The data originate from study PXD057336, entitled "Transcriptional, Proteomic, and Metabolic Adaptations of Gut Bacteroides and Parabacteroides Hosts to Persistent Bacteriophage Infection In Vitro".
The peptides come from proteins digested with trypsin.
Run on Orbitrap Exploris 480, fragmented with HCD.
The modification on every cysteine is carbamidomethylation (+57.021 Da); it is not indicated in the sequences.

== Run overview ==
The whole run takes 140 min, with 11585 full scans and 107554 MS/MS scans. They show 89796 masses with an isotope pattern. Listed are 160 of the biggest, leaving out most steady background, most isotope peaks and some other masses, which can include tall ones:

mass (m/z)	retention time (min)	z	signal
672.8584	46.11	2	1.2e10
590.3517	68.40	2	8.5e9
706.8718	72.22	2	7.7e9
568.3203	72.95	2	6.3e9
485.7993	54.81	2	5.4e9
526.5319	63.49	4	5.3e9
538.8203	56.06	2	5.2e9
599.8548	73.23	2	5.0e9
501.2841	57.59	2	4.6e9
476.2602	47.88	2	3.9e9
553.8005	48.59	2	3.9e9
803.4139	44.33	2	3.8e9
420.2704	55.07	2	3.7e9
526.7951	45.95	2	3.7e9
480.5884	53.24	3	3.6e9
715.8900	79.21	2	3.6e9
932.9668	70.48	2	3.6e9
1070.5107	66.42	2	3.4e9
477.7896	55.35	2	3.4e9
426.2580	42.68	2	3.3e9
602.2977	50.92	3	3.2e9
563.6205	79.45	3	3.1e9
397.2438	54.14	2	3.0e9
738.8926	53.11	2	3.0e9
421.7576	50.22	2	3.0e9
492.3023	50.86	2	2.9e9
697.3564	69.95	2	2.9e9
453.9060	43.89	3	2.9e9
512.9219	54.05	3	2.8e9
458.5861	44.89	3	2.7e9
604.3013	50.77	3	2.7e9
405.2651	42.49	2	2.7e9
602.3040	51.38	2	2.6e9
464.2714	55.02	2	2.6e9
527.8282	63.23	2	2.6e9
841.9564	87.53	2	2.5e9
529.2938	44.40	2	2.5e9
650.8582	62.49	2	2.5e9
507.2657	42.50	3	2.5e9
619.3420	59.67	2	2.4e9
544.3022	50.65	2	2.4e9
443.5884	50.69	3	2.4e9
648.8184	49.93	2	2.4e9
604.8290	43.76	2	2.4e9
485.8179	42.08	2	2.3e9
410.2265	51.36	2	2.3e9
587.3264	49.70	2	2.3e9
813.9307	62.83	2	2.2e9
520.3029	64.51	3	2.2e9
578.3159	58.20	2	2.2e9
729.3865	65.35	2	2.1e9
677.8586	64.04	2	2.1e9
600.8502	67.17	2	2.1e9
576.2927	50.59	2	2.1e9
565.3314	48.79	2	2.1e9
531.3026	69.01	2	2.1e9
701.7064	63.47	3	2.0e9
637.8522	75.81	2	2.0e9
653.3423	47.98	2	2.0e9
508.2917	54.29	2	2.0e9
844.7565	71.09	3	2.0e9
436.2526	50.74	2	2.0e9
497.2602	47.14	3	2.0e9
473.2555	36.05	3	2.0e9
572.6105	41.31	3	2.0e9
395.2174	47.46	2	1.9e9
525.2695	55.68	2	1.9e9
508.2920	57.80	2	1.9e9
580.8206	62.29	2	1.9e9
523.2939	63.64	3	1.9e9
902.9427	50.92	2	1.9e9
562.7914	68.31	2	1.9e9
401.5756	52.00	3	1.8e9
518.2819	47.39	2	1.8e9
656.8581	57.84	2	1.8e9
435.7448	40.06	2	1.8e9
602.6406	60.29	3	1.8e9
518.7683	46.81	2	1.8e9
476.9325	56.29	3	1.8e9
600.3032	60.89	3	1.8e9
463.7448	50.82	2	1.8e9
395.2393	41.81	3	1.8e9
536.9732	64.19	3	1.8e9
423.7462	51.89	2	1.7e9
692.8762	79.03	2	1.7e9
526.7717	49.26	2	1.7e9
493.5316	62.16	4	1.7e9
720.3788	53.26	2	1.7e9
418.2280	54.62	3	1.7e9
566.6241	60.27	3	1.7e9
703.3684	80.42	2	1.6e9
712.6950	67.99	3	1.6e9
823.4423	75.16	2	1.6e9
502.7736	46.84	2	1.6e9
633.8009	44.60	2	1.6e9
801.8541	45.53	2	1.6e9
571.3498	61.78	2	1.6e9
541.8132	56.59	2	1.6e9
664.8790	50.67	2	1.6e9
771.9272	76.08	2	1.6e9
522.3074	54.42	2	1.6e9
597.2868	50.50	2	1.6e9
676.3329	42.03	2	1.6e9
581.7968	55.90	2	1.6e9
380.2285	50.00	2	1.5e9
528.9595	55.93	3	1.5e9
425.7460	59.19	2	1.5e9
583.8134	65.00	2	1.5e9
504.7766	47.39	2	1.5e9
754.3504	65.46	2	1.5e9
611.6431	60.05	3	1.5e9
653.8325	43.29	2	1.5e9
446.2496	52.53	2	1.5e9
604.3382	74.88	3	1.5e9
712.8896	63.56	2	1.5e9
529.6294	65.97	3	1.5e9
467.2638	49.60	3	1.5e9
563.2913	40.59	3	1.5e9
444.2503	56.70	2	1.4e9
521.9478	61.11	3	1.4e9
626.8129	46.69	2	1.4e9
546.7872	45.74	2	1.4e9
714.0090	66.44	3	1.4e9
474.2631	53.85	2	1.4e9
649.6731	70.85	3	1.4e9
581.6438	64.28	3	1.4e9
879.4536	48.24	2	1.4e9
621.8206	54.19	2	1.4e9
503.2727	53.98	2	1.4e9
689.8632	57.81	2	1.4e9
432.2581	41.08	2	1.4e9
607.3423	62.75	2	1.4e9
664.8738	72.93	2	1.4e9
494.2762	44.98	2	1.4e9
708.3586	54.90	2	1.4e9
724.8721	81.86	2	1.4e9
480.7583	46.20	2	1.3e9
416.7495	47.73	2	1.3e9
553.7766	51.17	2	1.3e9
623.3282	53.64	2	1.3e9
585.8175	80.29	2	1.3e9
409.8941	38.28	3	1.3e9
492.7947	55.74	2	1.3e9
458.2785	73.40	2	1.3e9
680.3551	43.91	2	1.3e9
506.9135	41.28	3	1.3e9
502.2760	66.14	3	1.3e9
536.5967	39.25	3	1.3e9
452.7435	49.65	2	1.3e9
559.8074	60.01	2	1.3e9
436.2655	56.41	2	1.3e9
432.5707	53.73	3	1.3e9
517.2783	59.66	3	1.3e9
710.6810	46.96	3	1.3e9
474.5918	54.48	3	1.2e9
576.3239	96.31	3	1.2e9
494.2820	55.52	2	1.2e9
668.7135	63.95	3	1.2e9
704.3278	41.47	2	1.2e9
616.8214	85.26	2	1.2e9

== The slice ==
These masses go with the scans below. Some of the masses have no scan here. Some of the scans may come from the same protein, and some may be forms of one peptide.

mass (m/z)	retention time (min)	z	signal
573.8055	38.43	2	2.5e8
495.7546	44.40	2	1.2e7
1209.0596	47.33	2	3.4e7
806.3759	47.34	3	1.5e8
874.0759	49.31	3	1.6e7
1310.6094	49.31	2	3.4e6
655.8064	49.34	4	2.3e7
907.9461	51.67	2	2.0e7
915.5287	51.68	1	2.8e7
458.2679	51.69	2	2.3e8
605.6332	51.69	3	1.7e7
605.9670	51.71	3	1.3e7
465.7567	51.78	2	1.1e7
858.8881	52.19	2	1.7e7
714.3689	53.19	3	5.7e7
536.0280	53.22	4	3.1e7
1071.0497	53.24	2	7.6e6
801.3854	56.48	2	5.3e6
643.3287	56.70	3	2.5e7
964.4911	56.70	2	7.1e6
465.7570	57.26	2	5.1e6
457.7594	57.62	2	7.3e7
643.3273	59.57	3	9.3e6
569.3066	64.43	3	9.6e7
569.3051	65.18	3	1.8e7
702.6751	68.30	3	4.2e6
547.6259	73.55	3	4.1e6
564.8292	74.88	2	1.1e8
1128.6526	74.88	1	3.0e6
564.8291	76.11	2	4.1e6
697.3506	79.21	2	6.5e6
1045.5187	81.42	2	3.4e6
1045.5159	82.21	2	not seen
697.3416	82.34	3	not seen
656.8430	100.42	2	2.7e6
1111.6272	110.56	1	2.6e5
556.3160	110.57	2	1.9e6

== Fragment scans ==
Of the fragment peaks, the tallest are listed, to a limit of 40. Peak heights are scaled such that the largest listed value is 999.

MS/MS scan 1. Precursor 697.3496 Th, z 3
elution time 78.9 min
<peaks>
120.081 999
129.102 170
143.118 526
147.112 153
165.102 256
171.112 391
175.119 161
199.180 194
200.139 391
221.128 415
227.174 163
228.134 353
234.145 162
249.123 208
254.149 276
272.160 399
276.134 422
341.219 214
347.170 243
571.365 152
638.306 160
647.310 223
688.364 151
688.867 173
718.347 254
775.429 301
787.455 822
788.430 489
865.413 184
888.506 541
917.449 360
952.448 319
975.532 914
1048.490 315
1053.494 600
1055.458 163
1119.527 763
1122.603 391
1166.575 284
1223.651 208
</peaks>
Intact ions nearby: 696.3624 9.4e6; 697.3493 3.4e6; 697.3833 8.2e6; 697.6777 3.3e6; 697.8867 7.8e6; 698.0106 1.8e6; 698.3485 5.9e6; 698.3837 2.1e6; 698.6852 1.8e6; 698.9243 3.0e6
Shortlist:
#1 HVGMNVAADCFINSAVTGVK - very likely, 90%
Ion assignments: 120.081 [imm(F)], 129.102 [y1-H2O], 147.112 [y1], 254.149 [AVT-H2O internal], 272.160 [AVT internal], 638.306 [b6], 647.310 [y12-NH3^2], 718.347 [y14-NH3^2], 775.429 [y8], 888.506 [y9]
Another precursor seems to contribute: NLLTSFAGESQAR, 2+, precursor 697.35. Ions: 175.119 [y1], 228.134 [b2], 341.219 [b3], 865.413 [y8], 952.448 [y9], 1053.494 [y10], 1166.575 [y11]

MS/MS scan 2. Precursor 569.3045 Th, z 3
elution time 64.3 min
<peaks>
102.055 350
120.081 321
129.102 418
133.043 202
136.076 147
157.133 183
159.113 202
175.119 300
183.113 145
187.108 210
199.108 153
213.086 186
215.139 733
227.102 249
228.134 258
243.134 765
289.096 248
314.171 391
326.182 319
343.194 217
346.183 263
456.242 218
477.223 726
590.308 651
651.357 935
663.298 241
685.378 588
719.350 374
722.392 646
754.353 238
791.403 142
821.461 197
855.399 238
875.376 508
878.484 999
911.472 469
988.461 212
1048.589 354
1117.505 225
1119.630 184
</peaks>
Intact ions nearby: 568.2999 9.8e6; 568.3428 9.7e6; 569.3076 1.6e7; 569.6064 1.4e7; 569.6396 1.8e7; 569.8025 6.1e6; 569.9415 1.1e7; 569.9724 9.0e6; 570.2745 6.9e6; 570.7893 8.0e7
Shortlist:
#1 IEAICAGIGVAPEHIR - near certain, 99%
Ion assignments: 102.055 [imm(E)], 133.043 [imm(C(cam))], 175.119 [y1], 199.108 [PE-CO internal], 215.139 [a2], 227.102 [PE internal], 228.134 [GIG internal], 243.134 [b2], 289.096 [CAG internal], 314.171 [b3], 326.182 [y5^2], 651.357 [y5], 722.392 [y6], 821.461 [y7], 878.484 [y8], 1048.589 [y10], 1119.630 [y11]

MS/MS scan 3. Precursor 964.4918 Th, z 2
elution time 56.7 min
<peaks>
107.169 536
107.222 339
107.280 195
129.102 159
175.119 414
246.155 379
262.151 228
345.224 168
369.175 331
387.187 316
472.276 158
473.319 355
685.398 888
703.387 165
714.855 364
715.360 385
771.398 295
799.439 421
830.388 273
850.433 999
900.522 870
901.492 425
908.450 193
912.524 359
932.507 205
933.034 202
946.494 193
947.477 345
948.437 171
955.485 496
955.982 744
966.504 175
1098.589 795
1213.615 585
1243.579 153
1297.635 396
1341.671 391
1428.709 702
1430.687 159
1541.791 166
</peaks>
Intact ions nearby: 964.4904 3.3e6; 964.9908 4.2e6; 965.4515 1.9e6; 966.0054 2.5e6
Shortlist:
#1 LDGTLSQDGELNPDKVAR - near certain, 99%
Ion assignments: 175.119 [y1], 246.155 [y2], 345.224 [y3], 369.175 [b4-H2O], 387.187 [b4], 473.319 [y4], 685.398 [y6], 714.855 [y13^2], 715.360 [b7], 771.398 [y14^2], 799.439 [y7], 830.388 [b8], 850.433 [y16^2], 912.524 [y8], 955.485 [parent-H2O^2], 955.982 [parent-NH3^2], 1098.589 [y10], 1213.615 [y11], 1243.579 [b12], 1341.671 [y12], 1428.709 [y13], 1541.791 [y14]

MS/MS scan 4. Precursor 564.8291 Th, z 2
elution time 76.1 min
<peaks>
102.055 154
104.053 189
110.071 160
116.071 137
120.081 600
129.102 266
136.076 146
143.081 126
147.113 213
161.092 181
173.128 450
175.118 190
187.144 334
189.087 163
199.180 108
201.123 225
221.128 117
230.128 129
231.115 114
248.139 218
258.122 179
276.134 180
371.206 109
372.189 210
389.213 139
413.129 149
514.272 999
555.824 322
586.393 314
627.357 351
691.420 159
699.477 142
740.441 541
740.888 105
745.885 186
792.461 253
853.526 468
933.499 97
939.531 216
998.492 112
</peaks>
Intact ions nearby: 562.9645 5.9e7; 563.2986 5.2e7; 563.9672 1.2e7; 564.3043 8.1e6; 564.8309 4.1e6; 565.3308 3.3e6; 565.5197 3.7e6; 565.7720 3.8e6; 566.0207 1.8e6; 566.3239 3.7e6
Shortlist:
#1 QFILLPGNAR - near certain, 99%
Ion assignments: 120.081 [imm(F)], 175.118 [y1], 248.139 [a2], 258.122 [b2-H2O], 276.134 [b2], 371.206 [b3-H2O], 372.189 [b3-NH3], 389.213 [b3], 514.272 [y5], 555.824 [parent-H2O^2], 627.357 [y6], 740.441 [y7], 853.526 [y8]

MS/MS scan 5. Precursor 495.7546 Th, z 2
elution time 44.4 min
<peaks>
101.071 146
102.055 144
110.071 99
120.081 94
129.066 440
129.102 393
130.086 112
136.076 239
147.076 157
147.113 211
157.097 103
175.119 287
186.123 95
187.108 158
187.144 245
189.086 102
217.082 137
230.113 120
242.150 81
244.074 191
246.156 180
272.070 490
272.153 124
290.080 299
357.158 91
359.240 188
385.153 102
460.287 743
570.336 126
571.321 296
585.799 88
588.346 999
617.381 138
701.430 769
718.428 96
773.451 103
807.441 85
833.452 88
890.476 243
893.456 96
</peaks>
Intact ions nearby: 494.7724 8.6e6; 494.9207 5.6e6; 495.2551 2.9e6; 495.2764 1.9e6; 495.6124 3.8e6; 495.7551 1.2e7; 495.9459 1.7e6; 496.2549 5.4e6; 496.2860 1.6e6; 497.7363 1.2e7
Shortlist:
#1 ECIQTLAR - near certain, 99%
Ion assignments: 101.071 [imm(Q)], 102.055 [a1], 175.119 [y1], 230.113 [QT internal], 242.150 [IQ internal], 246.156 [y2], 272.070 [b2-H2O], 290.080 [b2], 359.240 [y3], 385.153 [b3-H2O], 460.287 [y4], 570.336 [y5-H2O], 571.321 [y5-NH3], 588.346 [y5], 701.430 [y6]

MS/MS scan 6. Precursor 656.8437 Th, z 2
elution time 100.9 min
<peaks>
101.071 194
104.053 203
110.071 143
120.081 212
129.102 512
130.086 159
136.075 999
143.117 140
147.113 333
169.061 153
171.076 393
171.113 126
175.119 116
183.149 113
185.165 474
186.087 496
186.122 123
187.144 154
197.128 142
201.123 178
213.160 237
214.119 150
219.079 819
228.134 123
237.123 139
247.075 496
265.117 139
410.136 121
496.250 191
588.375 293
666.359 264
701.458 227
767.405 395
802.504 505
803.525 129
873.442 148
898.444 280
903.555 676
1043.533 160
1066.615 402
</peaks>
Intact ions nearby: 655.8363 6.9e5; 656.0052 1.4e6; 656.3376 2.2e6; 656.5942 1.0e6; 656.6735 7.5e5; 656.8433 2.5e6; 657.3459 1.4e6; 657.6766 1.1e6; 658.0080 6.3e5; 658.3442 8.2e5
Shortlist:
#1 DMYTTLTQVLK - near certain, 99%
Ion assignments: 101.071 [imm(Q)], 104.053 [imm(M)], 129.102 [y1-H2O], 130.086 [y1-NH3], 136.075 [imm(Y)], 147.113 [y1], 185.165 [VL-CO internal], 213.160 [VL internal], 219.079 [a2], 228.134 [QV internal], 237.123 [YT-CO internal], 247.075 [b2], 265.117 [YT internal], 410.136 [b3], 588.375 [y5], 701.458 [y6], 802.504 [y7], 903.555 [y8], 1066.615 [y9]
Another precursor seems to contribute: GQVTELGAVNVMTGIYTGR, 3+, precursor 656.00. Ions: 175.119 [y1], 186.087 [b2], 496.250 [y4], 666.359 [y6], 767.405 [y7], 898.444 [y8]

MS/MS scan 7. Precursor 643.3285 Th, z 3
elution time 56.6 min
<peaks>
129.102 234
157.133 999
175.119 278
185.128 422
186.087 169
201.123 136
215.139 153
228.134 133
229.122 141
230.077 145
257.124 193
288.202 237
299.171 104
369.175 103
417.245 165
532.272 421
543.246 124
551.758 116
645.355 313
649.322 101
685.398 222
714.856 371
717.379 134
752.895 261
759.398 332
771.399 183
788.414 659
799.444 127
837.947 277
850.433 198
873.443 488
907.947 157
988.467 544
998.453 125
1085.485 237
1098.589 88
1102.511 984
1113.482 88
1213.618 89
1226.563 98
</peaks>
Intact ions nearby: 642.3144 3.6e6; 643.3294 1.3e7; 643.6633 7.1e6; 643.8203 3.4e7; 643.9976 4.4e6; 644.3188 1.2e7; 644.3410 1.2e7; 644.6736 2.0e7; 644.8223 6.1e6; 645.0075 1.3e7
Same neutral mass as scan 3, at another charge and at about the same time. The peaks in common include that scan's y1, y6, y7, y10, y11, y13^2, y14^2 and y16^2.
Shortlist:
#1 LDGTLSQDGELNPDKVAR - near certain, 99%
Ion assignments: 175.119 [y1], 201.123 [a2], 369.175 [b4-H2O], 685.398 [y6], 714.856 [y13^2], 771.399 [y14^2], 799.444 [y7], 850.433 [y16^2], 907.947 [y17^2], 1098.589 [y10], 1213.618 [y11], 1226.563 [b12-NH3]
Another precursor seems to contribute: ALNDNNLDELR, 2+, precursor 643.82. Ions: 185.128 [b2], 288.202 [y2], 299.171 [b3], 417.245 [y3], 532.272 [y4], 645.355 [y5], 759.398 [y6], 873.443 [y7], 988.467 [y8], 1102.511 [y9]

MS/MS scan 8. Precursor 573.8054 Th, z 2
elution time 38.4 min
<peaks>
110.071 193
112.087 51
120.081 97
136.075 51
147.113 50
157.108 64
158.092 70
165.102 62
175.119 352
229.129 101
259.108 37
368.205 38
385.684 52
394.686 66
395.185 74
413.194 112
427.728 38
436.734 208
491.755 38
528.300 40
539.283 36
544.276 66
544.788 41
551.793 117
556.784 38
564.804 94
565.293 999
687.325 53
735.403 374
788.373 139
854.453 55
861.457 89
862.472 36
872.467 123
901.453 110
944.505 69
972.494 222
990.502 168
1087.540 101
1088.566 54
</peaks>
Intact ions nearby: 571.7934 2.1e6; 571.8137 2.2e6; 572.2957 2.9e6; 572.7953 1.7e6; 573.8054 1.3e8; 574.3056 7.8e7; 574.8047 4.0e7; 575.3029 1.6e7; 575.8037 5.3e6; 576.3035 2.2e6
Shortlist:
#1 RECIQTLAR - near certain, 99%
Ion assignments: 112.087 [imm(R-NH3)], 157.108 [y1-H2O], 158.092 [y1-NH3], 175.119 [y1], 229.129 [y2-NH3], 385.684 [b6-H2O^2], 394.686 [b6^2], 564.804 [parent-H2O^2], 565.293 [parent-NH3^2], 687.325 [b5], 788.373 [b6], 861.457 [y7], 901.453 [b7], 972.494 [b8], 990.502 [y8]

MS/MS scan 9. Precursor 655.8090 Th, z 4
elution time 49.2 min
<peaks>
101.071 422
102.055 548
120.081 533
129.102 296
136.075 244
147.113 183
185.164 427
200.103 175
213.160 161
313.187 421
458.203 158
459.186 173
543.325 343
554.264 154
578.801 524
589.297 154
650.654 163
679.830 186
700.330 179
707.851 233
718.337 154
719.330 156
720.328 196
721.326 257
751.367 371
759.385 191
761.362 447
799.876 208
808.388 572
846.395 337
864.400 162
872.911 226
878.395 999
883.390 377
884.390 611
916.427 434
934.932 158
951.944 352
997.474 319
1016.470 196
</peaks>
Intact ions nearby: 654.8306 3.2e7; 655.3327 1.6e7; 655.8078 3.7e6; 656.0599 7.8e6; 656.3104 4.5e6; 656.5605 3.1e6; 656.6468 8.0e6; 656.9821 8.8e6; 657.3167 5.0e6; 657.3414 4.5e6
Shortlist:
#1 QAEFIEASENSSYNKYTDGPNKK - near certain, 99%
Ion assignments: 101.071 [a1], 102.055 [imm(E)], 120.081 [imm(F)], 129.102 [y1-H2O], 136.075 [imm(Y)], 147.113 [y1], 200.103 [b2], 458.203 [b4-H2O], 459.186 [b4-NH3], 543.325 [y5], 589.297 [b5], 700.330 [b6-H2O], 707.851 [y12^2], 718.337 [b6], 751.367 [y13^2], 799.876 [y14-NH3^2], 808.388 [y14^2], 864.400 [y15-NH3^2], 872.911 [y15^2], 916.427 [y16^2], 951.944 [y17^2], 1016.470 [y18^2]

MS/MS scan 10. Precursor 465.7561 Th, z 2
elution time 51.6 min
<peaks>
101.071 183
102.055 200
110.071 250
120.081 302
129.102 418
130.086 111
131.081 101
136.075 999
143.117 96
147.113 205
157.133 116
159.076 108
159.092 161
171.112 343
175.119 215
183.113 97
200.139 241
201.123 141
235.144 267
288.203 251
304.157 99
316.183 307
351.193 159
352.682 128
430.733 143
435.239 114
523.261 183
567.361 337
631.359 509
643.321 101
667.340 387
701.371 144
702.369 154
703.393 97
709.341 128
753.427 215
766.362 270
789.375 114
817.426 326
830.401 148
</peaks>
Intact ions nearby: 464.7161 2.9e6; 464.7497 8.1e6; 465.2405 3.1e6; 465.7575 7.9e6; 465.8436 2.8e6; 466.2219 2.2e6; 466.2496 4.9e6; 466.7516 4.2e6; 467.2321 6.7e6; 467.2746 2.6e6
Shortlist:
#1 IGEPVLM[+15.9949]R - near certain, 99%
Ion assignments: 102.055 [imm(E)], 143.117 [a2], 171.112 [b2], 175.119 [y1], 316.183 [y5^2], 435.239 [y3], 567.361 [y5-CH4SO], 631.359 [y5], 753.427 [y7-CH4SO], 817.426 [y7]

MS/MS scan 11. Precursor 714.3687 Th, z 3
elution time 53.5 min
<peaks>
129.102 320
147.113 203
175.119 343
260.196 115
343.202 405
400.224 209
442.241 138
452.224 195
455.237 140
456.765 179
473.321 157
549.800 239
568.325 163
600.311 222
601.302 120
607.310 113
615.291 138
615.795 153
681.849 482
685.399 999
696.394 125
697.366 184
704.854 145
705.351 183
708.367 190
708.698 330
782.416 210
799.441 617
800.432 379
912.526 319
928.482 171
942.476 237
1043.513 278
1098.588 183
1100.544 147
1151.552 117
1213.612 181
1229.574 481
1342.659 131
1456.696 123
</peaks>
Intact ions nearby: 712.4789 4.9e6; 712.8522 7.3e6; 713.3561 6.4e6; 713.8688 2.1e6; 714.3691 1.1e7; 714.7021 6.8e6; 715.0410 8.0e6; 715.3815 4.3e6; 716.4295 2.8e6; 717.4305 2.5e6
Against scan 3, this peptide measures about 213.12 Da heavier. Recurring here: that scan's y1, y4, y6, y7, y8, y10 and y11. Shifted by that mass: that scan's b4 to 600.311 (b6 here), b7 to 928.482 (b9 here), b8 to 1043.513 (b10 here), b12 to 1456.696 (b14 here).
Shortlist:
#1 GRLDGTLSQDGELNPDKVAR - near certain, 99%
Ion assignments: 175.119 [y1], 343.202 [y6^2], 400.224 [y7^2], 442.241 [b4], 456.765 [y8^2], 473.321 [y4], 549.800 [y10^2], 600.311 [b6], 607.310 [y11^2], 615.291 [b12^2], 615.795 [b12^2 M+1], 685.399 [y6], 708.367 [parent-H2O^3], 708.698 [parent-NH3^3], 782.416 [b8-H2O], 799.441 [y7], 800.432 [b8], 912.526 [y8], 928.482 [b9], 1043.513 [b10], 1098.588 [y10], 1213.612 [y11], 1229.574 [b12], 1342.659 [b13], 1456.696 [b14]

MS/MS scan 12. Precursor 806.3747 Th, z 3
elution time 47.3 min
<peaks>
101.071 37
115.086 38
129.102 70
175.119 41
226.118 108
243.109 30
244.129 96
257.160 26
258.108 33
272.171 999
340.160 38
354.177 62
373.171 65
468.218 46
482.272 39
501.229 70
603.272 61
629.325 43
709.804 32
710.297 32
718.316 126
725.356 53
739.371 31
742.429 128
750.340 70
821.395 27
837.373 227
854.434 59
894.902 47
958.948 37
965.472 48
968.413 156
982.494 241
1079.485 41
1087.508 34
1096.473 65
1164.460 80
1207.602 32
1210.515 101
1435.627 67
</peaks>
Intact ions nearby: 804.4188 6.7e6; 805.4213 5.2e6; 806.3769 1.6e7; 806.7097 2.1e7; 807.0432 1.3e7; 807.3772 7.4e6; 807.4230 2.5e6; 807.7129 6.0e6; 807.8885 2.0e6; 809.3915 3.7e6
Shortlist:
#1 SGVEQKPQQPQNQMSFSEDPR - near certain, 99%
Ion assignments: 101.071 [imm(Q)], 175.119 [y1], 226.118 [b3-H2O], 243.109 [QN internal], 244.129 [b3], 257.160 [QK internal], 258.108 [EQ internal], 272.171 [y2], 340.160 [PQN internal], 354.177 [PQQ internal], 373.171 [b4], 468.218 [QPQN internal], 482.272 [QKPQ internal], 501.229 [b5], 603.272 [y5], 629.325 [b6], 709.804 [y12-NH3^2], 718.316 [y12^2], 725.356 [b13^2], 750.340 [y6], 837.373 [y7], 854.434 [b8], 894.902 [y15^2], 958.948 [y16^2], 965.472 [b9-NH3], 968.413 [y8], 982.494 [b9], 1087.508 [y18^2], 1096.473 [y9], 1207.602 [b11], 1210.515 [y10], 1435.627 [y12]

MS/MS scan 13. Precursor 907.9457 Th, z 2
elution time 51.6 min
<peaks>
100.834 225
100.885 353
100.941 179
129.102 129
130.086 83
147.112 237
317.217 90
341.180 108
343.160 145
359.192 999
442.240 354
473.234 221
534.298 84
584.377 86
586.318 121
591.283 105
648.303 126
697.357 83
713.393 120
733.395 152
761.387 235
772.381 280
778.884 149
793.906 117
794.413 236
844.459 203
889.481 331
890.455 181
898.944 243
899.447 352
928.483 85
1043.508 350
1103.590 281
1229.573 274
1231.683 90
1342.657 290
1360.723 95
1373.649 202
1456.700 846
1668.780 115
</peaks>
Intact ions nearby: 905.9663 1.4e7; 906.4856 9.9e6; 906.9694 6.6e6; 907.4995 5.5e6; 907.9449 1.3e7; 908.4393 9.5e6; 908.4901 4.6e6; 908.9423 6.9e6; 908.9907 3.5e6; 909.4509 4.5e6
Compared with scan 11, this peptide measures about 326.21 Da lighter. Shared peaks include that scan's b4, b9, b10, b12, b13 and b14. Shifted by that mass: that scan's y4 to 147.112 (y1 here), y6 to 359.192 (y3 here), y7 to 473.234 (y4 here), y8 to 586.318 (y5 here), y10 to 772.381 (y7 here).
Shortlist:
#1 GRLDGTLSQDGELNPDK - near certain, 99%
Ion assignments: 129.102 [y1-H2O], 130.086 [y1-NH3], 147.112 [y1], 341.180 [y3-H2O], 359.192 [y3], 442.240 [b4], 473.234 [y4], 586.318 [y5], 713.393 [b7], 772.381 [y7], 898.944 [parent-H2O^2], 899.447 [parent-H2O^2 M+1], 928.483 [b9], 1043.508 [b10], 1229.573 [b12], 1342.657 [b13], 1373.649 [y13], 1456.700 [b14], 1668.780 [b16]
Another precursor seems to contribute: DLNIEKPEDLKTATTK, 2+, precursor 908.49. Ions: 343.160 [b3], 1103.590 [y10], 1231.683 [y11], 1360.723 [y12]

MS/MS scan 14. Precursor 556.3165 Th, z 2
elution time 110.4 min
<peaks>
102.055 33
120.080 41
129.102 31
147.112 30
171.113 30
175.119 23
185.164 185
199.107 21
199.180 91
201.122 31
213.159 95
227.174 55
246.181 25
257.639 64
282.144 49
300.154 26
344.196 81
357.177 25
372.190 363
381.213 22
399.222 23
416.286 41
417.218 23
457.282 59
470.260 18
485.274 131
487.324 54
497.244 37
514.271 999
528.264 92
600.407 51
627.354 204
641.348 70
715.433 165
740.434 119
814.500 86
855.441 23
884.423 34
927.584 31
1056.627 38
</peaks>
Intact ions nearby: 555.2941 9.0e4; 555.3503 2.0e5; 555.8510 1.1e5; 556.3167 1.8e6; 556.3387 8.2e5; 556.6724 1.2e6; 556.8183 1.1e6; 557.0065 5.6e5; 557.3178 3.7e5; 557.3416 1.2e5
Against scan 4, the neutral mass is about 17.03 Da lighter. Shared peaks include that scan's y1, y5, y6 and y7. Shifted by that mass: scan 4's b3 to 372.190.
Shortlist:
#1 [-17.0265]-QFILLPGNAR - near certain, 99%
Ion assignments: 120.080 [imm(F)], 175.119 [y1], 199.180 [IL-CO internal], 227.174 [IL internal], 257.639 [y5^2], 344.196 [a3], 372.190 [b3], 417.218 [y4], 457.282 [a4], 485.274 [b4], 487.324 [FILL internal], 497.244 [y5-NH3], 514.271 [y5], 627.354 [y6], 740.434 [y7]

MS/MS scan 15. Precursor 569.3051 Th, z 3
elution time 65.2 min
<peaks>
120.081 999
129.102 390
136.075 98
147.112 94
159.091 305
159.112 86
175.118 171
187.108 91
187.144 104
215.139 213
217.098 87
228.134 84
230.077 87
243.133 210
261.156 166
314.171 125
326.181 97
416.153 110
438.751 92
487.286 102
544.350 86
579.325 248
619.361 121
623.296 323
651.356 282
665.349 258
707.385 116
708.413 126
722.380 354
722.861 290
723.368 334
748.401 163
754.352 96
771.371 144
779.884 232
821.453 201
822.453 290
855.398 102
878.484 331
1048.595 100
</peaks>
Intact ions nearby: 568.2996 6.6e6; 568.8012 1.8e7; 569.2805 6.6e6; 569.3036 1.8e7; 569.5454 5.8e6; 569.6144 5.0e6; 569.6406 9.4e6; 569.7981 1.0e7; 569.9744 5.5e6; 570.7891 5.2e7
Same precursor as scan 2. Recurring here: scan 2's b2, b3, y1, y5, y5^2, y8 and y10.
Shortlist:
#1 IEAICAGIGVAPEHIR - very likely, 90%
Ion assignments: 175.118 [y1], 215.139 [a2], 228.134 [GIG internal], 243.133 [b2], 314.171 [b3], 326.181 [y5^2], 487.286 [y9-H2O^2], 651.356 [y5], 878.484 [y8], 1048.595 [y10]

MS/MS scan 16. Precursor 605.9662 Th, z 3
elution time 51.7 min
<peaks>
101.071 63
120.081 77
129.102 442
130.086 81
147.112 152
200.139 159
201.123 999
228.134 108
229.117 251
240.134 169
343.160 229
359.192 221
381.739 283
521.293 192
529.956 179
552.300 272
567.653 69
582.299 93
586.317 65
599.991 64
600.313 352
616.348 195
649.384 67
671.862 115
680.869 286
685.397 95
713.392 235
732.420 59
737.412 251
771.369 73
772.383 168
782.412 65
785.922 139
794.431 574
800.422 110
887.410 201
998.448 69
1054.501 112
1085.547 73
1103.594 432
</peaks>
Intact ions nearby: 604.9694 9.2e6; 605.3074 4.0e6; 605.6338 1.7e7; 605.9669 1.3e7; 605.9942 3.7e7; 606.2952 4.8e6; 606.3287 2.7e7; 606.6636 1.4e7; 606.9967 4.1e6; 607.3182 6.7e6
Shortlist:
#1 GRLDGTLSQDGELNPDK as its M+1 isotope - near certain, 98%
Ion assignments: 101.071 [imm(Q)], 129.102 [y1-H2O], 130.086 [y1-NH3], 147.112 [y1], 359.192 [y3], 582.299 [b6-H2O], 586.317 [y5], 600.313 [b6], 685.397 [a7], 713.392 [b7], 772.383 [y7], 782.412 [b8-H2O], 800.422 [b8], 887.410 [y8], 998.448 [y9-NH3]

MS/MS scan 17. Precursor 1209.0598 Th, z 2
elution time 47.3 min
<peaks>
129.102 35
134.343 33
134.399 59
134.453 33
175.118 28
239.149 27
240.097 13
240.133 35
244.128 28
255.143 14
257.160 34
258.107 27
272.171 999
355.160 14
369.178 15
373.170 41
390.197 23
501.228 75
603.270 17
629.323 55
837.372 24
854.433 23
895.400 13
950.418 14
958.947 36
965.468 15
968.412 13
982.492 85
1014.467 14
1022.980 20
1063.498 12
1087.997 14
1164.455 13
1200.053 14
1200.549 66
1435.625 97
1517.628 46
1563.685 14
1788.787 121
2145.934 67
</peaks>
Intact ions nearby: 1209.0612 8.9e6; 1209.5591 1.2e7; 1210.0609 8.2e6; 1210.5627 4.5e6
Same neutral mass as scan 12, in a different charge state and at about the same time. Recurring here: that scan's b9, y1, y2, y5, y7, y8, y12 and y16^2.
Shortlist:
#1 SGVEQKPQQPQNQMSFSEDPR - near certain, 99%
Ion assignments: 175.118 [y1], 240.097 [EQ-H2O internal], 244.128 [b3], 255.143 [y2-NH3], 257.160 [QK internal], 258.107 [EQ internal], 272.171 [y2], 355.160 [b4-H2O], 373.170 [b4], 501.228 [b5], 603.270 [y5], 629.323 [b6], 837.372 [y7], 854.433 [b8], 958.947 [y16^2], 965.468 [b9-NH3], 968.412 [y8], 982.492 [b9], 1014.467 [y17-NH3^2], 1022.980 [y17^2], 1200.053 [parent-H2O^2], 1200.549 [parent-NH3^2], 1435.625 [y12], 1563.685 [y13], 1788.787 [y15], 2145.934 [b19]

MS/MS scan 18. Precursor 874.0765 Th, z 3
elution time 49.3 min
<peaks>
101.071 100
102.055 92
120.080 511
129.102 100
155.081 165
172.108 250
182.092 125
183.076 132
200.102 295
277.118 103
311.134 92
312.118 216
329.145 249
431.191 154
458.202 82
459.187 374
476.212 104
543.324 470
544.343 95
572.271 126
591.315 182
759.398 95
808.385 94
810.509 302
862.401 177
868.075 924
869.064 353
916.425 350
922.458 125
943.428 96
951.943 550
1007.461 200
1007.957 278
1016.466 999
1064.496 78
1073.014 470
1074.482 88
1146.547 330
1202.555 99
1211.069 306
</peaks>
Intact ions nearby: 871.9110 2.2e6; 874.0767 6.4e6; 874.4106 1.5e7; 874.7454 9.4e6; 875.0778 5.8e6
The same neutral mass as scan 9, at another charge and at about the same time. The peaks in common include scan 9's b2, y5, y14^2, y16^2, y17^2 and y18^2.
Shortlist:
#1 QAEFIEASENSSYNKYTDGPNKK - very likely, 90%
Ion assignments: 101.071 [a1], 102.055 [imm(E)], 120.080 [imm(F)], 129.102 [y1-H2O], 155.081 [GP internal], 172.108 [a2], 182.092 [b2-H2O], 183.076 [b2-NH3], 200.102 [b2], 277.118 [EF internal], 311.134 [b3-H2O], 312.118 [b3-NH3], 329.145 [b3], 458.202 [b4-H2O], 459.187 [b4-NH3], 476.212 [b4], 543.324 [y5], 572.271 [b5-NH3], 759.398 [y7], 808.385 [y14^2], 868.075 [parent-H2O^3], 916.425 [y16^2], 922.458 [y8], 943.428 [y17-NH3^2], 951.943 [y17^2], 1007.461 [y18-H2O^2], 1007.957 [y18-NH3^2], 1016.466 [y18^2], 1064.496 [y19-NH3^2], 1073.014 [y19^2], 1146.547 [y20^2], 1202.555 [y21-NH3^2], 1211.069 [y21^2]

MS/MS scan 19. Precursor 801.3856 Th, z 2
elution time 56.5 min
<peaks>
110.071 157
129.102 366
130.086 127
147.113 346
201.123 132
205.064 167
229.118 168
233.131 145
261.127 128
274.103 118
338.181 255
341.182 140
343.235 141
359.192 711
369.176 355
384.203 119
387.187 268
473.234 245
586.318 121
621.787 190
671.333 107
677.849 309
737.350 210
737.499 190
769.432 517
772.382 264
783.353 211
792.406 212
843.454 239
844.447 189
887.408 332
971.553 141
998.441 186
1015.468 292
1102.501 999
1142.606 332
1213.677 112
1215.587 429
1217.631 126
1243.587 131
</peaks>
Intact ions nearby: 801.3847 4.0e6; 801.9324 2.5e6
Relative to scan 13, the neutral mass is about 213.12 Da lighter. Shared peaks include scan 13's y1, y3, y4, y5 and y7. Moved by the same mass: scan 13's b4 to 229.118 (b2 here), b14 to 1243.587 (b12 here).
Shortlist:
#1 LDGTLSQDGELNPDK - near certain, 99%
Ion assignments: 129.102 [y1-H2O], 130.086 [y1-NH3], 147.113 [y1], 201.123 [a2], 229.118 [b2], 274.103 [DGT internal], 341.182 [y3-H2O], 359.192 [y3], 369.176 [b4-H2O], 387.187 [b4], 473.234 [y4], 586.318 [y5], 772.382 [y7], 887.408 [b9], 998.441 [b10-H2O], 1015.468 [y9], 1102.501 [y10], 1215.587 [y11], 1243.587 [b12]

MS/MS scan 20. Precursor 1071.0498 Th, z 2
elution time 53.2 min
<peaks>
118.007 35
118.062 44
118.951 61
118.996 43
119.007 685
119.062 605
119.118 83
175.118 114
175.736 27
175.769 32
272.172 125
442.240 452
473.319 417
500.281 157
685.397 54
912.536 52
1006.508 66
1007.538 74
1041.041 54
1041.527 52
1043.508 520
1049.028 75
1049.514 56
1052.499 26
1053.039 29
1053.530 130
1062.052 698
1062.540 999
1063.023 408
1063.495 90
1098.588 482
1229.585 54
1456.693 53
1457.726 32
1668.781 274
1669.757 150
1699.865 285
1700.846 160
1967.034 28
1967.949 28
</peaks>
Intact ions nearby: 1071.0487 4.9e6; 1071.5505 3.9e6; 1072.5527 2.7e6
Same neutral mass as scan 11, at another charge and at about the same time. Shared peaks include scan 11's b10, b12, b14, y1, y4, y6, y8 and y10.
Shortlist:
#1 GRLDGTLSQDGELNPDKVAR - very likely, 90%
Ion assignments: 175.118 [y1], 442.240 [b4], 473.319 [y4], 685.397 [y6], 912.536 [y8], 1043.508 [b10], 1062.052 [parent-H2O^2], 1062.540 [parent-NH3^2], 1098.588 [y10], 1229.585 [b12], 1456.693 [b14], 1668.781 [b16], 1699.865 [y16]

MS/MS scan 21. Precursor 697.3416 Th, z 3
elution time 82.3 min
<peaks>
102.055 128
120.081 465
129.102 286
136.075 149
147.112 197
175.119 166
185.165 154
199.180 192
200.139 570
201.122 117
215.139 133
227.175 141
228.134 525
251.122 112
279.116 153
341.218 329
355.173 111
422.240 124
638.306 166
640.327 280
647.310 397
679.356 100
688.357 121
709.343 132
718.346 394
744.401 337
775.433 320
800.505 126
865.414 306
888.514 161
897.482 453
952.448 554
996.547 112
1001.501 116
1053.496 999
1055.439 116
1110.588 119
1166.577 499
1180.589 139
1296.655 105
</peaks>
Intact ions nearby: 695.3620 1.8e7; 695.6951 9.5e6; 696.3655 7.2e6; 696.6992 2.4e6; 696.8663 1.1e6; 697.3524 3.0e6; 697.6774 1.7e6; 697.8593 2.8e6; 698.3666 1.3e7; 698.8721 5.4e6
Same precursor as scan 1, but 3 min later. The peaks in common include that scan's b6, y1, y8 and y9.
Shortlist:
#1 HVGMNVAADCFINSAVTGVK - very likely, 90%
Ion assignments: 120.081 [imm(F)], 129.102 [y1-H2O], 147.112 [y1], 355.173 [b7^2], 638.306 [b6], 647.310 [y12-NH3^2], 709.343 [b7], 718.346 [y14-NH3^2], 775.433 [y8], 888.514 [y9], 1055.439 [b10]
Another precursor seems to contribute: NLLTSFAGESQAR, 2+, precursor 697.35. Ions: 175.119 [y1], 228.134 [b2], 341.218 [b3], 865.414 [y8], 952.448 [y9], 1053.496 [y10], 1166.577 [y11]

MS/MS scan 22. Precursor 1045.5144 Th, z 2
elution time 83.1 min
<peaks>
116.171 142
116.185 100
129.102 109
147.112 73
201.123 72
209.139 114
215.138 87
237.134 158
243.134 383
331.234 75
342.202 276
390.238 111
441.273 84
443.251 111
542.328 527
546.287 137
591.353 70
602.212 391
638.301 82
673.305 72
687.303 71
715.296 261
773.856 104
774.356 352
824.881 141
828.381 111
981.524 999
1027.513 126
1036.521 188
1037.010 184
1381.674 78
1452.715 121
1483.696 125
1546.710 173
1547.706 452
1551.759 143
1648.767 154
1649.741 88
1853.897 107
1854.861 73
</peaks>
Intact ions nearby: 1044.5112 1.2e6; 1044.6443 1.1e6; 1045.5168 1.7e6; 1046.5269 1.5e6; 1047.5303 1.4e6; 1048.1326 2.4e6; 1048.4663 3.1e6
Shortlist:
#1 HVGMNVAADCFINSAVTGVK - likely, 70%
#2 HVGMNVAADCFVNSAITGVK - long shot, 20%
Ion assignments under the best match: 129.102 [y1-H2O], 147.112 [y1], 209.139 [a2], 237.134 [b2], 638.301 [b6], 1036.521 [parent-H2O^2], 1037.010 [parent-NH3^2], 1381.674 [y13], 1452.715 [y14], 1551.759 [y15], 1648.767 [y16-NH3], 1853.897 [y18]
Another precursor seems to contribute: LEVVTPEENM[+15.9949]GDVIGDLNK, 2+, precursor 1044.51. Ions: 243.134 [b2], 342.202 [b3], 441.273 [b4], 546.287 [y5], 1546.710 [y14]

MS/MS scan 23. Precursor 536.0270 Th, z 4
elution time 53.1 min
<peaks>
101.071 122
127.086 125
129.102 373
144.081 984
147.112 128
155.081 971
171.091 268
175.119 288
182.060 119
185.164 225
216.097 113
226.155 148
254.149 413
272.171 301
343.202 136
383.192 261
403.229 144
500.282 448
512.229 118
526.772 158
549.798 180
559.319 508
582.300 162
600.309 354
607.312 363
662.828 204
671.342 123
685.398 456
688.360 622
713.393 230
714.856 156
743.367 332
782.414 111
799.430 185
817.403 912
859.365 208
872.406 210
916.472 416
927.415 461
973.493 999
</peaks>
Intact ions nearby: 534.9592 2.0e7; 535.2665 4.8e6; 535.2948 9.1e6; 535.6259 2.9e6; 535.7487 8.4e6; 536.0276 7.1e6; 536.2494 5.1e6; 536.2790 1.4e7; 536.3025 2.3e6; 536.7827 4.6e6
The same neutral mass as scan 11, in a different charge state and at about the same time. Recurring here: scan 11's b6, y1, y6, y6^2, y10^2 and y11^2.
Shortlist:
#1 GRLDGTLSQDGELNPDKVAR - very likely, 90%
Ion assignments: 101.071 [imm(Q)], 175.119 [y1], 343.202 [y6^2], 549.798 [y10^2], 582.300 [b6-H2O], 600.309 [b6], 607.312 [y11^2], 662.828 [b13-H2O^2], 671.342 [y12^2], 685.398 [y6], 713.393 [b7], 714.856 [y13^2], 782.414 [b8-H2O]

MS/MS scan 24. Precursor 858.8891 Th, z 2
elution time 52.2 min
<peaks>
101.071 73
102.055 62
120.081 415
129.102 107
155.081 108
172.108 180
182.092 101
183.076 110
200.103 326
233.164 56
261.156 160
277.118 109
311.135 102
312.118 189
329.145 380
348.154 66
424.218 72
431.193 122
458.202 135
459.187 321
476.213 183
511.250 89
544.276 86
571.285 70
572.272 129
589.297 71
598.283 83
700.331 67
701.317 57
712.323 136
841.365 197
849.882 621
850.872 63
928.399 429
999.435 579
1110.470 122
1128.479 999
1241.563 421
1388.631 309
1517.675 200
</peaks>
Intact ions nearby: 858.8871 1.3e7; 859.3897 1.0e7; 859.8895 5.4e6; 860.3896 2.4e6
Against scan 18, this peptide measures about 903.44 Da lighter. Shared peaks include that scan's b2, b3 and b4.
Shortlist:
#1 QAEFIEASENSSYNK - near certain, 99%
Ion assignments: 101.071 [a1], 102.055 [imm(E)], 120.081 [imm(F)], 129.102 [y1-H2O], 172.108 [a2], 182.092 [b2-H2O], 183.076 [b2-NH3], 200.103 [b2], 261.156 [y2], 277.118 [EF internal], 311.135 [b3-H2O], 312.118 [b3-NH3], 329.145 [b3], 348.154 [AEF internal], 424.218 [y3], 458.202 [b4-H2O], 459.187 [b4-NH3], 476.213 [b4], 511.250 [y4], 571.285 [b5-H2O], 572.272 [b5-NH3], 589.297 [b5], 598.283 [y5], 700.331 [b6-H2O], 701.317 [b6-NH3], 712.323 [y6], 841.365 [y7], 849.882 [parent-H2O^2], 928.399 [y8], 999.435 [y9], 1110.470 [y10-H2O], 1128.479 [y10], 1241.563 [y11], 1388.631 [y12], 1517.675 [y13]

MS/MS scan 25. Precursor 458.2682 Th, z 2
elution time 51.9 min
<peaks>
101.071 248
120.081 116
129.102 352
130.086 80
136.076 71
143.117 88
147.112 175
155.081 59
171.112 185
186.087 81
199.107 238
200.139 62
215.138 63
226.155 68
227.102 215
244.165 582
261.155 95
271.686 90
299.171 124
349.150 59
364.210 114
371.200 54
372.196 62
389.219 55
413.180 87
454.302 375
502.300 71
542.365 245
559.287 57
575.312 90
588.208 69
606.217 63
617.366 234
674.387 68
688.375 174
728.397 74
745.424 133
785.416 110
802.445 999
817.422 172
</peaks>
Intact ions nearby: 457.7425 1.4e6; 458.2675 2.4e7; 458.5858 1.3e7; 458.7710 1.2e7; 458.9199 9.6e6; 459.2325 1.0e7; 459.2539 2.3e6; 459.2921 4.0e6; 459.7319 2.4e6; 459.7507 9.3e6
Shortlist:
#1 IGQYPLPK - near certain, 99%
Ion assignments: 101.071 [imm(Q)], 129.102 [y1-H2O], 130.086 [y1-NH3], 136.076 [imm(Y)], 143.117 [a2], 147.112 [y1], 171.112 [b2], 186.087 [GQ internal], 226.155 [y2-H2O], 244.165 [y2], 299.171 [b3], 349.150 [GQY internal], 454.302 [y4], 559.287 [b5], 617.366 [y5], 728.397 [y6-NH3], 745.424 [y6], 785.416 [y7-NH3], 802.445 [y7]

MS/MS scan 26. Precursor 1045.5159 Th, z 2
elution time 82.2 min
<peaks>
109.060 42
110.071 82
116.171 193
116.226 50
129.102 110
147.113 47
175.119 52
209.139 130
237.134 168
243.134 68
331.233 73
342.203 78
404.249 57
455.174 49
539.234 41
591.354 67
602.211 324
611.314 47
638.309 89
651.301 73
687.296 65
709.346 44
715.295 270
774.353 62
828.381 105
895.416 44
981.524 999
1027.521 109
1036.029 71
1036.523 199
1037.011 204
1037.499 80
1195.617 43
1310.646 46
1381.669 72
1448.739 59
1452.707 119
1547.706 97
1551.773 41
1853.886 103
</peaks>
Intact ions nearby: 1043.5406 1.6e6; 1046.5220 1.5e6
The same neutral mass as scan 21, at another charge and at about the same time. Recurring here: that scan's b6, b7 and y1.
Shortlist:
#1 HVGMNVAADCFINSAVTGVK - likely, 65%
#2 HVGMNVAADCFVNSAITGVK - long shot, 25%
Ion assignments under the best match: 110.071 [imm(H)], 129.102 [y1-H2O], 147.113 [y1], 209.139 [a2], 237.134 [b2], 404.249 [y4], 539.234 [b5], 638.309 [b6], 709.346 [b7], 895.416 [b9], 1036.523 [parent-H2O^2], 1037.011 [parent-NH3^2], 1195.617 [y11], 1310.646 [y12], 1381.669 [y13], 1452.707 [y14], 1551.773 [y15], 1853.886 [y18]

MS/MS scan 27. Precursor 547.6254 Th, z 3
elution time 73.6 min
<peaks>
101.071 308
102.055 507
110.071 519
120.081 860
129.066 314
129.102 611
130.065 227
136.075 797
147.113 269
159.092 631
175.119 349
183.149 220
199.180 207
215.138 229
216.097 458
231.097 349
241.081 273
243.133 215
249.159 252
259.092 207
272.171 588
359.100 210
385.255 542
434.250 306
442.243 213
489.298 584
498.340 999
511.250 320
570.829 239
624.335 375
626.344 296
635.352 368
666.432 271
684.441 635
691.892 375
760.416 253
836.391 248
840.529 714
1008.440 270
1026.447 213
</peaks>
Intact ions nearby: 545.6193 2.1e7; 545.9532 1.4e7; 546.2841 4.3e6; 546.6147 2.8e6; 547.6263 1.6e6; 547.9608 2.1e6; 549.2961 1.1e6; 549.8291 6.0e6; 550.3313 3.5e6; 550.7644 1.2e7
Shortlist:
#1 EEIEYHGVSVIIPR - near certain, 99%
Ion assignments: 102.055 [a1], 110.071 [imm(H)], 136.075 [imm(Y)], 175.119 [y1], 215.138 [EI-CO internal], 231.097 [a2], 241.081 [b2-H2O], 243.133 [EI internal], 259.092 [b2], 272.171 [y2], 385.255 [y3], 489.298 [y9^2], 498.340 [y4], 570.829 [y10^2], 626.344 [y11-H2O^2], 635.352 [y11^2], 666.432 [y6-H2O], 684.441 [y6], 691.892 [y12^2], 840.529 [y8], 1026.447 [b9-H2O]

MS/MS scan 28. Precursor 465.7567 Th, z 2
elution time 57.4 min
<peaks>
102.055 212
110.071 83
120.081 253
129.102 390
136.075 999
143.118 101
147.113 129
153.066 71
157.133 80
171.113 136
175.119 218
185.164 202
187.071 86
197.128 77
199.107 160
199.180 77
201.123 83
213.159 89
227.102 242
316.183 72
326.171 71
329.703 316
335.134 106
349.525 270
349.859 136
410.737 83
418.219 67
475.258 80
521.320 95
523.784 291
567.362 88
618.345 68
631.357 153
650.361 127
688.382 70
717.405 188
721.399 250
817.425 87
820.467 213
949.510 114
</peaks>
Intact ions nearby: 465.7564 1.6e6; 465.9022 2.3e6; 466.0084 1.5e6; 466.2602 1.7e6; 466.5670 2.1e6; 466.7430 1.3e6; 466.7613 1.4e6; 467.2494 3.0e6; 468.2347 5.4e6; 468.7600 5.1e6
Same precursor as scan 10, but 6 min later. Recurring here: scan 10's b2, y1, y5, y5^2 and y7.
Shortlist:
#1 IGEPVLM[+15.9949]R - very likely, 90%
Ion assignments: 102.055 [imm(E)], 143.118 [a2], 171.113 [b2], 175.119 [y1], 316.183 [y5^2], 567.362 [y5-CH4SO], 631.357 [y5], 817.425 [y7]
Another precursor seems to contribute: EGYPEVAEAFKR, 3+, precursor 465.90. Ions: 187.071 [b2], 521.320 [y4], 650.361 [y5], 721.399 [y6], 820.467 [y7], 949.510 [y8]

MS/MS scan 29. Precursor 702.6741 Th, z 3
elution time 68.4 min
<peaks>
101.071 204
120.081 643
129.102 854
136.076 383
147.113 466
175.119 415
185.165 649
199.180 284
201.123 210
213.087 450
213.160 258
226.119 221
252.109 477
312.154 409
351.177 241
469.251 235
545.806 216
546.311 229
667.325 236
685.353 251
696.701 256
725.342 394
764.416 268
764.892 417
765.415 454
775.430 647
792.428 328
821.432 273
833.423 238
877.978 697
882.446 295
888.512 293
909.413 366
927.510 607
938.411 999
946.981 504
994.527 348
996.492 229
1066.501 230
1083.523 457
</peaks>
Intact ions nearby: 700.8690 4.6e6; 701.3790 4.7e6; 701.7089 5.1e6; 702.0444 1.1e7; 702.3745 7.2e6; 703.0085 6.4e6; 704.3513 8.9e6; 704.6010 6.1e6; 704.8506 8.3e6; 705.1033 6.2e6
Shortlist:
#1 TNHSGGIQGGISNGQDIFFR as its M+1 isotope - very likely, 90%
Ion assignments: 101.071 [imm(Q)], 120.081 [imm(F)], 175.119 [y1], 469.251 [y3], 667.325 [b7], 833.423 [y16^2], 882.446 [y7], 909.413 [b10], 996.492 [y8], 1066.501 [y9-NH3], 1083.523 [y9]

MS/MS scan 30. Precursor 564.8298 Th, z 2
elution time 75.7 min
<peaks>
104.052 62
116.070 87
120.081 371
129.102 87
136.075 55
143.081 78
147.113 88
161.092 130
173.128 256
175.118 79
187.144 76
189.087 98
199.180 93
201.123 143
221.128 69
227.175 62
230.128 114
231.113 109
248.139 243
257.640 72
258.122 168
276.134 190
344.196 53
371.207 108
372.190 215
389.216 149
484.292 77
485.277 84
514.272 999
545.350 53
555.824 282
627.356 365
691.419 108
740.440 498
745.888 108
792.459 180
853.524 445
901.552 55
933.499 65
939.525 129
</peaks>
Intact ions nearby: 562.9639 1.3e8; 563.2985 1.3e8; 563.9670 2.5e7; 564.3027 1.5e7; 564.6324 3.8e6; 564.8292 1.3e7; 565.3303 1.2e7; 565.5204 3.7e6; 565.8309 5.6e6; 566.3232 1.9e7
The same precursor as scan 4 and at about the same time. Shared peaks include scan 4's b2, b3, y1, y5, y6, y7 and y8.
Shortlist:
#1 QFILLPGNAR - near certain, 99%
Ion assignments: 120.081 [imm(F)], 175.118 [y1], 199.180 [IL-CO internal], 227.175 [IL internal], 248.139 [a2], 257.640 [y5^2], 258.122 [b2-H2O], 276.134 [b2], 371.207 [b3-H2O], 372.190 [b3-NH3], 389.216 [b3], 484.292 [b4-H2O], 485.277 [b4-NH3], 514.272 [y5], 555.824 [parent-H2O^2], 627.356 [y6], 740.440 [y7], 853.524 [y8]

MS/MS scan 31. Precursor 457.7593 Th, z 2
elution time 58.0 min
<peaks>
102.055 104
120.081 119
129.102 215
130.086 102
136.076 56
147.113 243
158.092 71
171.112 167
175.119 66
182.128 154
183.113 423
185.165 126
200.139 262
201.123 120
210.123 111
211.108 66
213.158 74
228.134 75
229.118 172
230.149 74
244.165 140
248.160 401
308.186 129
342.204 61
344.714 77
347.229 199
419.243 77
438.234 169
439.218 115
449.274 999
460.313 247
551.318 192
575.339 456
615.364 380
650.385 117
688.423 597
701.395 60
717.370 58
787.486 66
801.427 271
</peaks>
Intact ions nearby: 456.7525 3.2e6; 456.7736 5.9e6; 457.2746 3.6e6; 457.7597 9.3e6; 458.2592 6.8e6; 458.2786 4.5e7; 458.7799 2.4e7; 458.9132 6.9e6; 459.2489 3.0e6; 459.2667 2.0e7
Compared with scan 10, the neutral mass is about 15.99 Da lighter. The peaks in common include that scan's b2 and y1. Moved by the same mass, divided by the ion's charge: that scan's y3 to 419.243, y5 to 615.364, y5^2 to 308.186, y7 to 801.427.
Shortlist:
#1 IGEPVLMR - near certain, 99%
Ion assignments: 102.055 [imm(E)], 158.092 [y1-NH3], 171.112 [b2], 175.119 [y1], 308.186 [y5^2], 419.243 [y3], 615.364 [y5], 801.427 [y7]
Another precursor seems to contribute: QVLDIVTK, 2+, precursor 458.28. Ions: 147.113 [y1], 228.134 [b2], 248.160 [y2], 347.229 [y3], 460.313 [y4], 575.339 [y5], 688.423 [y6], 787.486 [y7]

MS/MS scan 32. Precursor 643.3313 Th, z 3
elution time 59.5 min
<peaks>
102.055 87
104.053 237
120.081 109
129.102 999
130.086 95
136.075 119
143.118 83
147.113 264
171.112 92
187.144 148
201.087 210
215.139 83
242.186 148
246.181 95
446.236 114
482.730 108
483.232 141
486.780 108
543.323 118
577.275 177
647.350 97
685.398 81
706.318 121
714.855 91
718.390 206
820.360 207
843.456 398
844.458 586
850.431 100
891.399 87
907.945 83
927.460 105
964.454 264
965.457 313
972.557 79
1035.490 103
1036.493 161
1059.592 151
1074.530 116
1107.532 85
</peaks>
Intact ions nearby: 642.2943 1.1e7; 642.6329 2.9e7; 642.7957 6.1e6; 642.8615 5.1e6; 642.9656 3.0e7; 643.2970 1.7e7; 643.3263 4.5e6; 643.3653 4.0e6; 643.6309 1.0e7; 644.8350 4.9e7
The same neutral mass as scan 3, in a different charge state, but 3 min later. The peaks in common include that scan's y6, y13^2 and y16^2.
Shortlist:
#1 LDGTLSQDGELNPDKVAR - toss-up, 60%
Ion assignments: 102.055 [imm(E)], 685.398 [y6], 714.855 [y13^2], 850.431 [y16^2], 907.945 [y17^2]

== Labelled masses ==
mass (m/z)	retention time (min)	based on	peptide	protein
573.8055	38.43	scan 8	RECIQTLAR	Indolepyruvate oxidoreductase subunit IorA (A0AAQ0LRE3)
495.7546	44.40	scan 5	ECIQTLAR	Indolepyruvate oxidoreductase subunit IorA (A0AAQ0LRE3)
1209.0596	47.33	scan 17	SGVEQKPQQPQNQMSFSEDPR	Indolepyruvate oxidoreductase subunit IorA (A0AAQ0LRE3)
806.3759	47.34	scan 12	SGVEQKPQQPQNQMSFSEDPR	Indolepyruvate oxidoreductase subunit IorA (A0AAQ0LRE3)
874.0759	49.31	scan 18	QAEFIEASENSSYNKYTDGPNKK	Indolepyruvate oxidoreductase subunit IorA (A0AAQ0LRE3)
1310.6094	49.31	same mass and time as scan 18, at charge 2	QAEFIEASENSSYNKYTDGPNKK	Indolepyruvate oxidoreductase subunit IorA (A0AAQ0LRE3)
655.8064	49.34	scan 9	QAEFIEASENSSYNKYTDGPNKK	Indolepyruvate oxidoreductase subunit IorA (A0AAQ0LRE3)
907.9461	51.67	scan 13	GRLDGTLSQDGELNPDK	Indolepyruvate oxidoreductase subunit IorA (A0AAQ0LRE3)
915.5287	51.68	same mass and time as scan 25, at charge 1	IGQYPLPK	Indolepyruvate oxidoreductase subunit IorA (A0AAQ0LRE3)
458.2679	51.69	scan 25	IGQYPLPK	Indolepyruvate oxidoreductase subunit IorA (A0AAQ0LRE3)
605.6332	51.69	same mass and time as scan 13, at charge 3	GRLDGTLSQDGELNPDK	Indolepyruvate oxidoreductase subunit IorA (A0AAQ0LRE3)
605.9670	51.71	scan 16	GRLDGTLSQDGELNPDK as its M+1 isotope	Indolepyruvate oxidoreductase subunit IorA (A0AAQ0LRE3)
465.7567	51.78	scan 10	IGEPVLM[+15.9949]R	Indolepyruvate oxidoreductase subunit IorA (A0AAQ0LRE3)
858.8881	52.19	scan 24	QAEFIEASENSSYNK	Indolepyruvate oxidoreductase subunit IorA (A0AAQ0LRE3)
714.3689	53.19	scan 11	GRLDGTLSQDGELNPDKVAR	Indolepyruvate oxidoreductase subunit IorA (A0AAQ0LRE3)
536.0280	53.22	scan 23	GRLDGTLSQDGELNPDKVAR	Indolepyruvate oxidoreductase subunit IorA (A0AAQ0LRE3)
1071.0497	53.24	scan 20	GRLDGTLSQDGELNPDKVAR	Indolepyruvate oxidoreductase subunit IorA (A0AAQ0LRE3)
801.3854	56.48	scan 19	LDGTLSQDGELNPDK	Indolepyruvate oxidoreductase subunit IorA (A0AAQ0LRE3)
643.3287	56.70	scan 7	LDGTLSQDGELNPDKVAR	Indolepyruvate oxidoreductase subunit IorA (A0AAQ0LRE3)
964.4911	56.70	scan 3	LDGTLSQDGELNPDKVAR	Indolepyruvate oxidoreductase subunit IorA (A0AAQ0LRE3)
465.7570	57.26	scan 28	IGEPVLM[+15.9949]R	Indolepyruvate oxidoreductase subunit IorA (A0AAQ0LRE3)
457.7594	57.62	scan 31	IGEPVLMR	Indolepyruvate oxidoreductase subunit IorA (A0AAQ0LRE3)
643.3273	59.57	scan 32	LDGTLSQDGELNPDKVAR (uncertain)	Indolepyruvate oxidoreductase subunit IorA (A0AAQ0LRE3), if the peptide is right
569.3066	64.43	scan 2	IEAICAGIGVAPEHIR	Indolepyruvate oxidoreductase subunit IorA (A0AAQ0LRE3)
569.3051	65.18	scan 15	IEAICAGIGVAPEHIR	Indolepyruvate oxidoreductase subunit IorA (A0AAQ0LRE3)
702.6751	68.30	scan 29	TNHSGGIQGGISNGQDIFFR as its M+1 isotope	aroC
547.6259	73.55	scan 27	EEIEYHGVSVIIPR	Indolepyruvate oxidoreductase subunit IorA (A0AAQ0LRE3)
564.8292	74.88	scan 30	QFILLPGNAR	Indolepyruvate oxidoreductase subunit IorA (A0AAQ0LRE3)
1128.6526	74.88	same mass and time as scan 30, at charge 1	QFILLPGNAR	Indolepyruvate oxidoreductase subunit IorA (A0AAQ0LRE3)
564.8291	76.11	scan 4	QFILLPGNAR	Indolepyruvate oxidoreductase subunit IorA (A0AAQ0LRE3)
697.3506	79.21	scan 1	HVGMNVAADCFINSAVTGVK	Indolepyruvate oxidoreductase subunit IorA (A0AAQ0LRE3)
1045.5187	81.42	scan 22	HVGMNVAADCFINSAVTGVK (uncertain)	Indolepyruvate oxidoreductase subunit IorA (A0AAQ0LRE3), if the peptide is right
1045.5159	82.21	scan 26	HVGMNVAADCFINSAVTGVK (uncertain)	Indolepyruvate oxidoreductase subunit IorA (A0AAQ0LRE3), if the peptide is right
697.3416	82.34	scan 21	HVGMNVAADCFINSAVTGVK	Indolepyruvate oxidoreductase subunit IorA (A0AAQ0LRE3)
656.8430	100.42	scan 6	DMYTTLTQVLK	Indolepyruvate oxidoreductase subunit IorA (A0AAQ0LRE3)
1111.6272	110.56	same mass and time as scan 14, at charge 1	[-17.0265]-QFILLPGNAR	Indolepyruvate oxidoreductase subunit IorA (A0AAQ0LRE3)
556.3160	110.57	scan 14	[-17.0265]-QFILLPGNAR	Indolepyruvate oxidoreductase subunit IorA (A0AAQ0LRE3)

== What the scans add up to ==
- Scans 1, 2, 3, 4, 5, 6, 7, 8, 9, 10, 11, 12, 13, 14, 15, 16, 17, 18, 19, 20, 21, 23, 24, 25, 27, 28, 30 and 31: 16 peptides of Indolepyruvate oxidoreductase subunit IorA (DWX27_06610, A0AAQ0LRE3, Bacteroides intestinalis). These scans cover residues 81-100, 156-163, 173-203, 213-235, 263-270, 309-328, 359-369, 470-485 and 503-525 of its 530 residues. Scans 22, 26 and 32 may belong here too.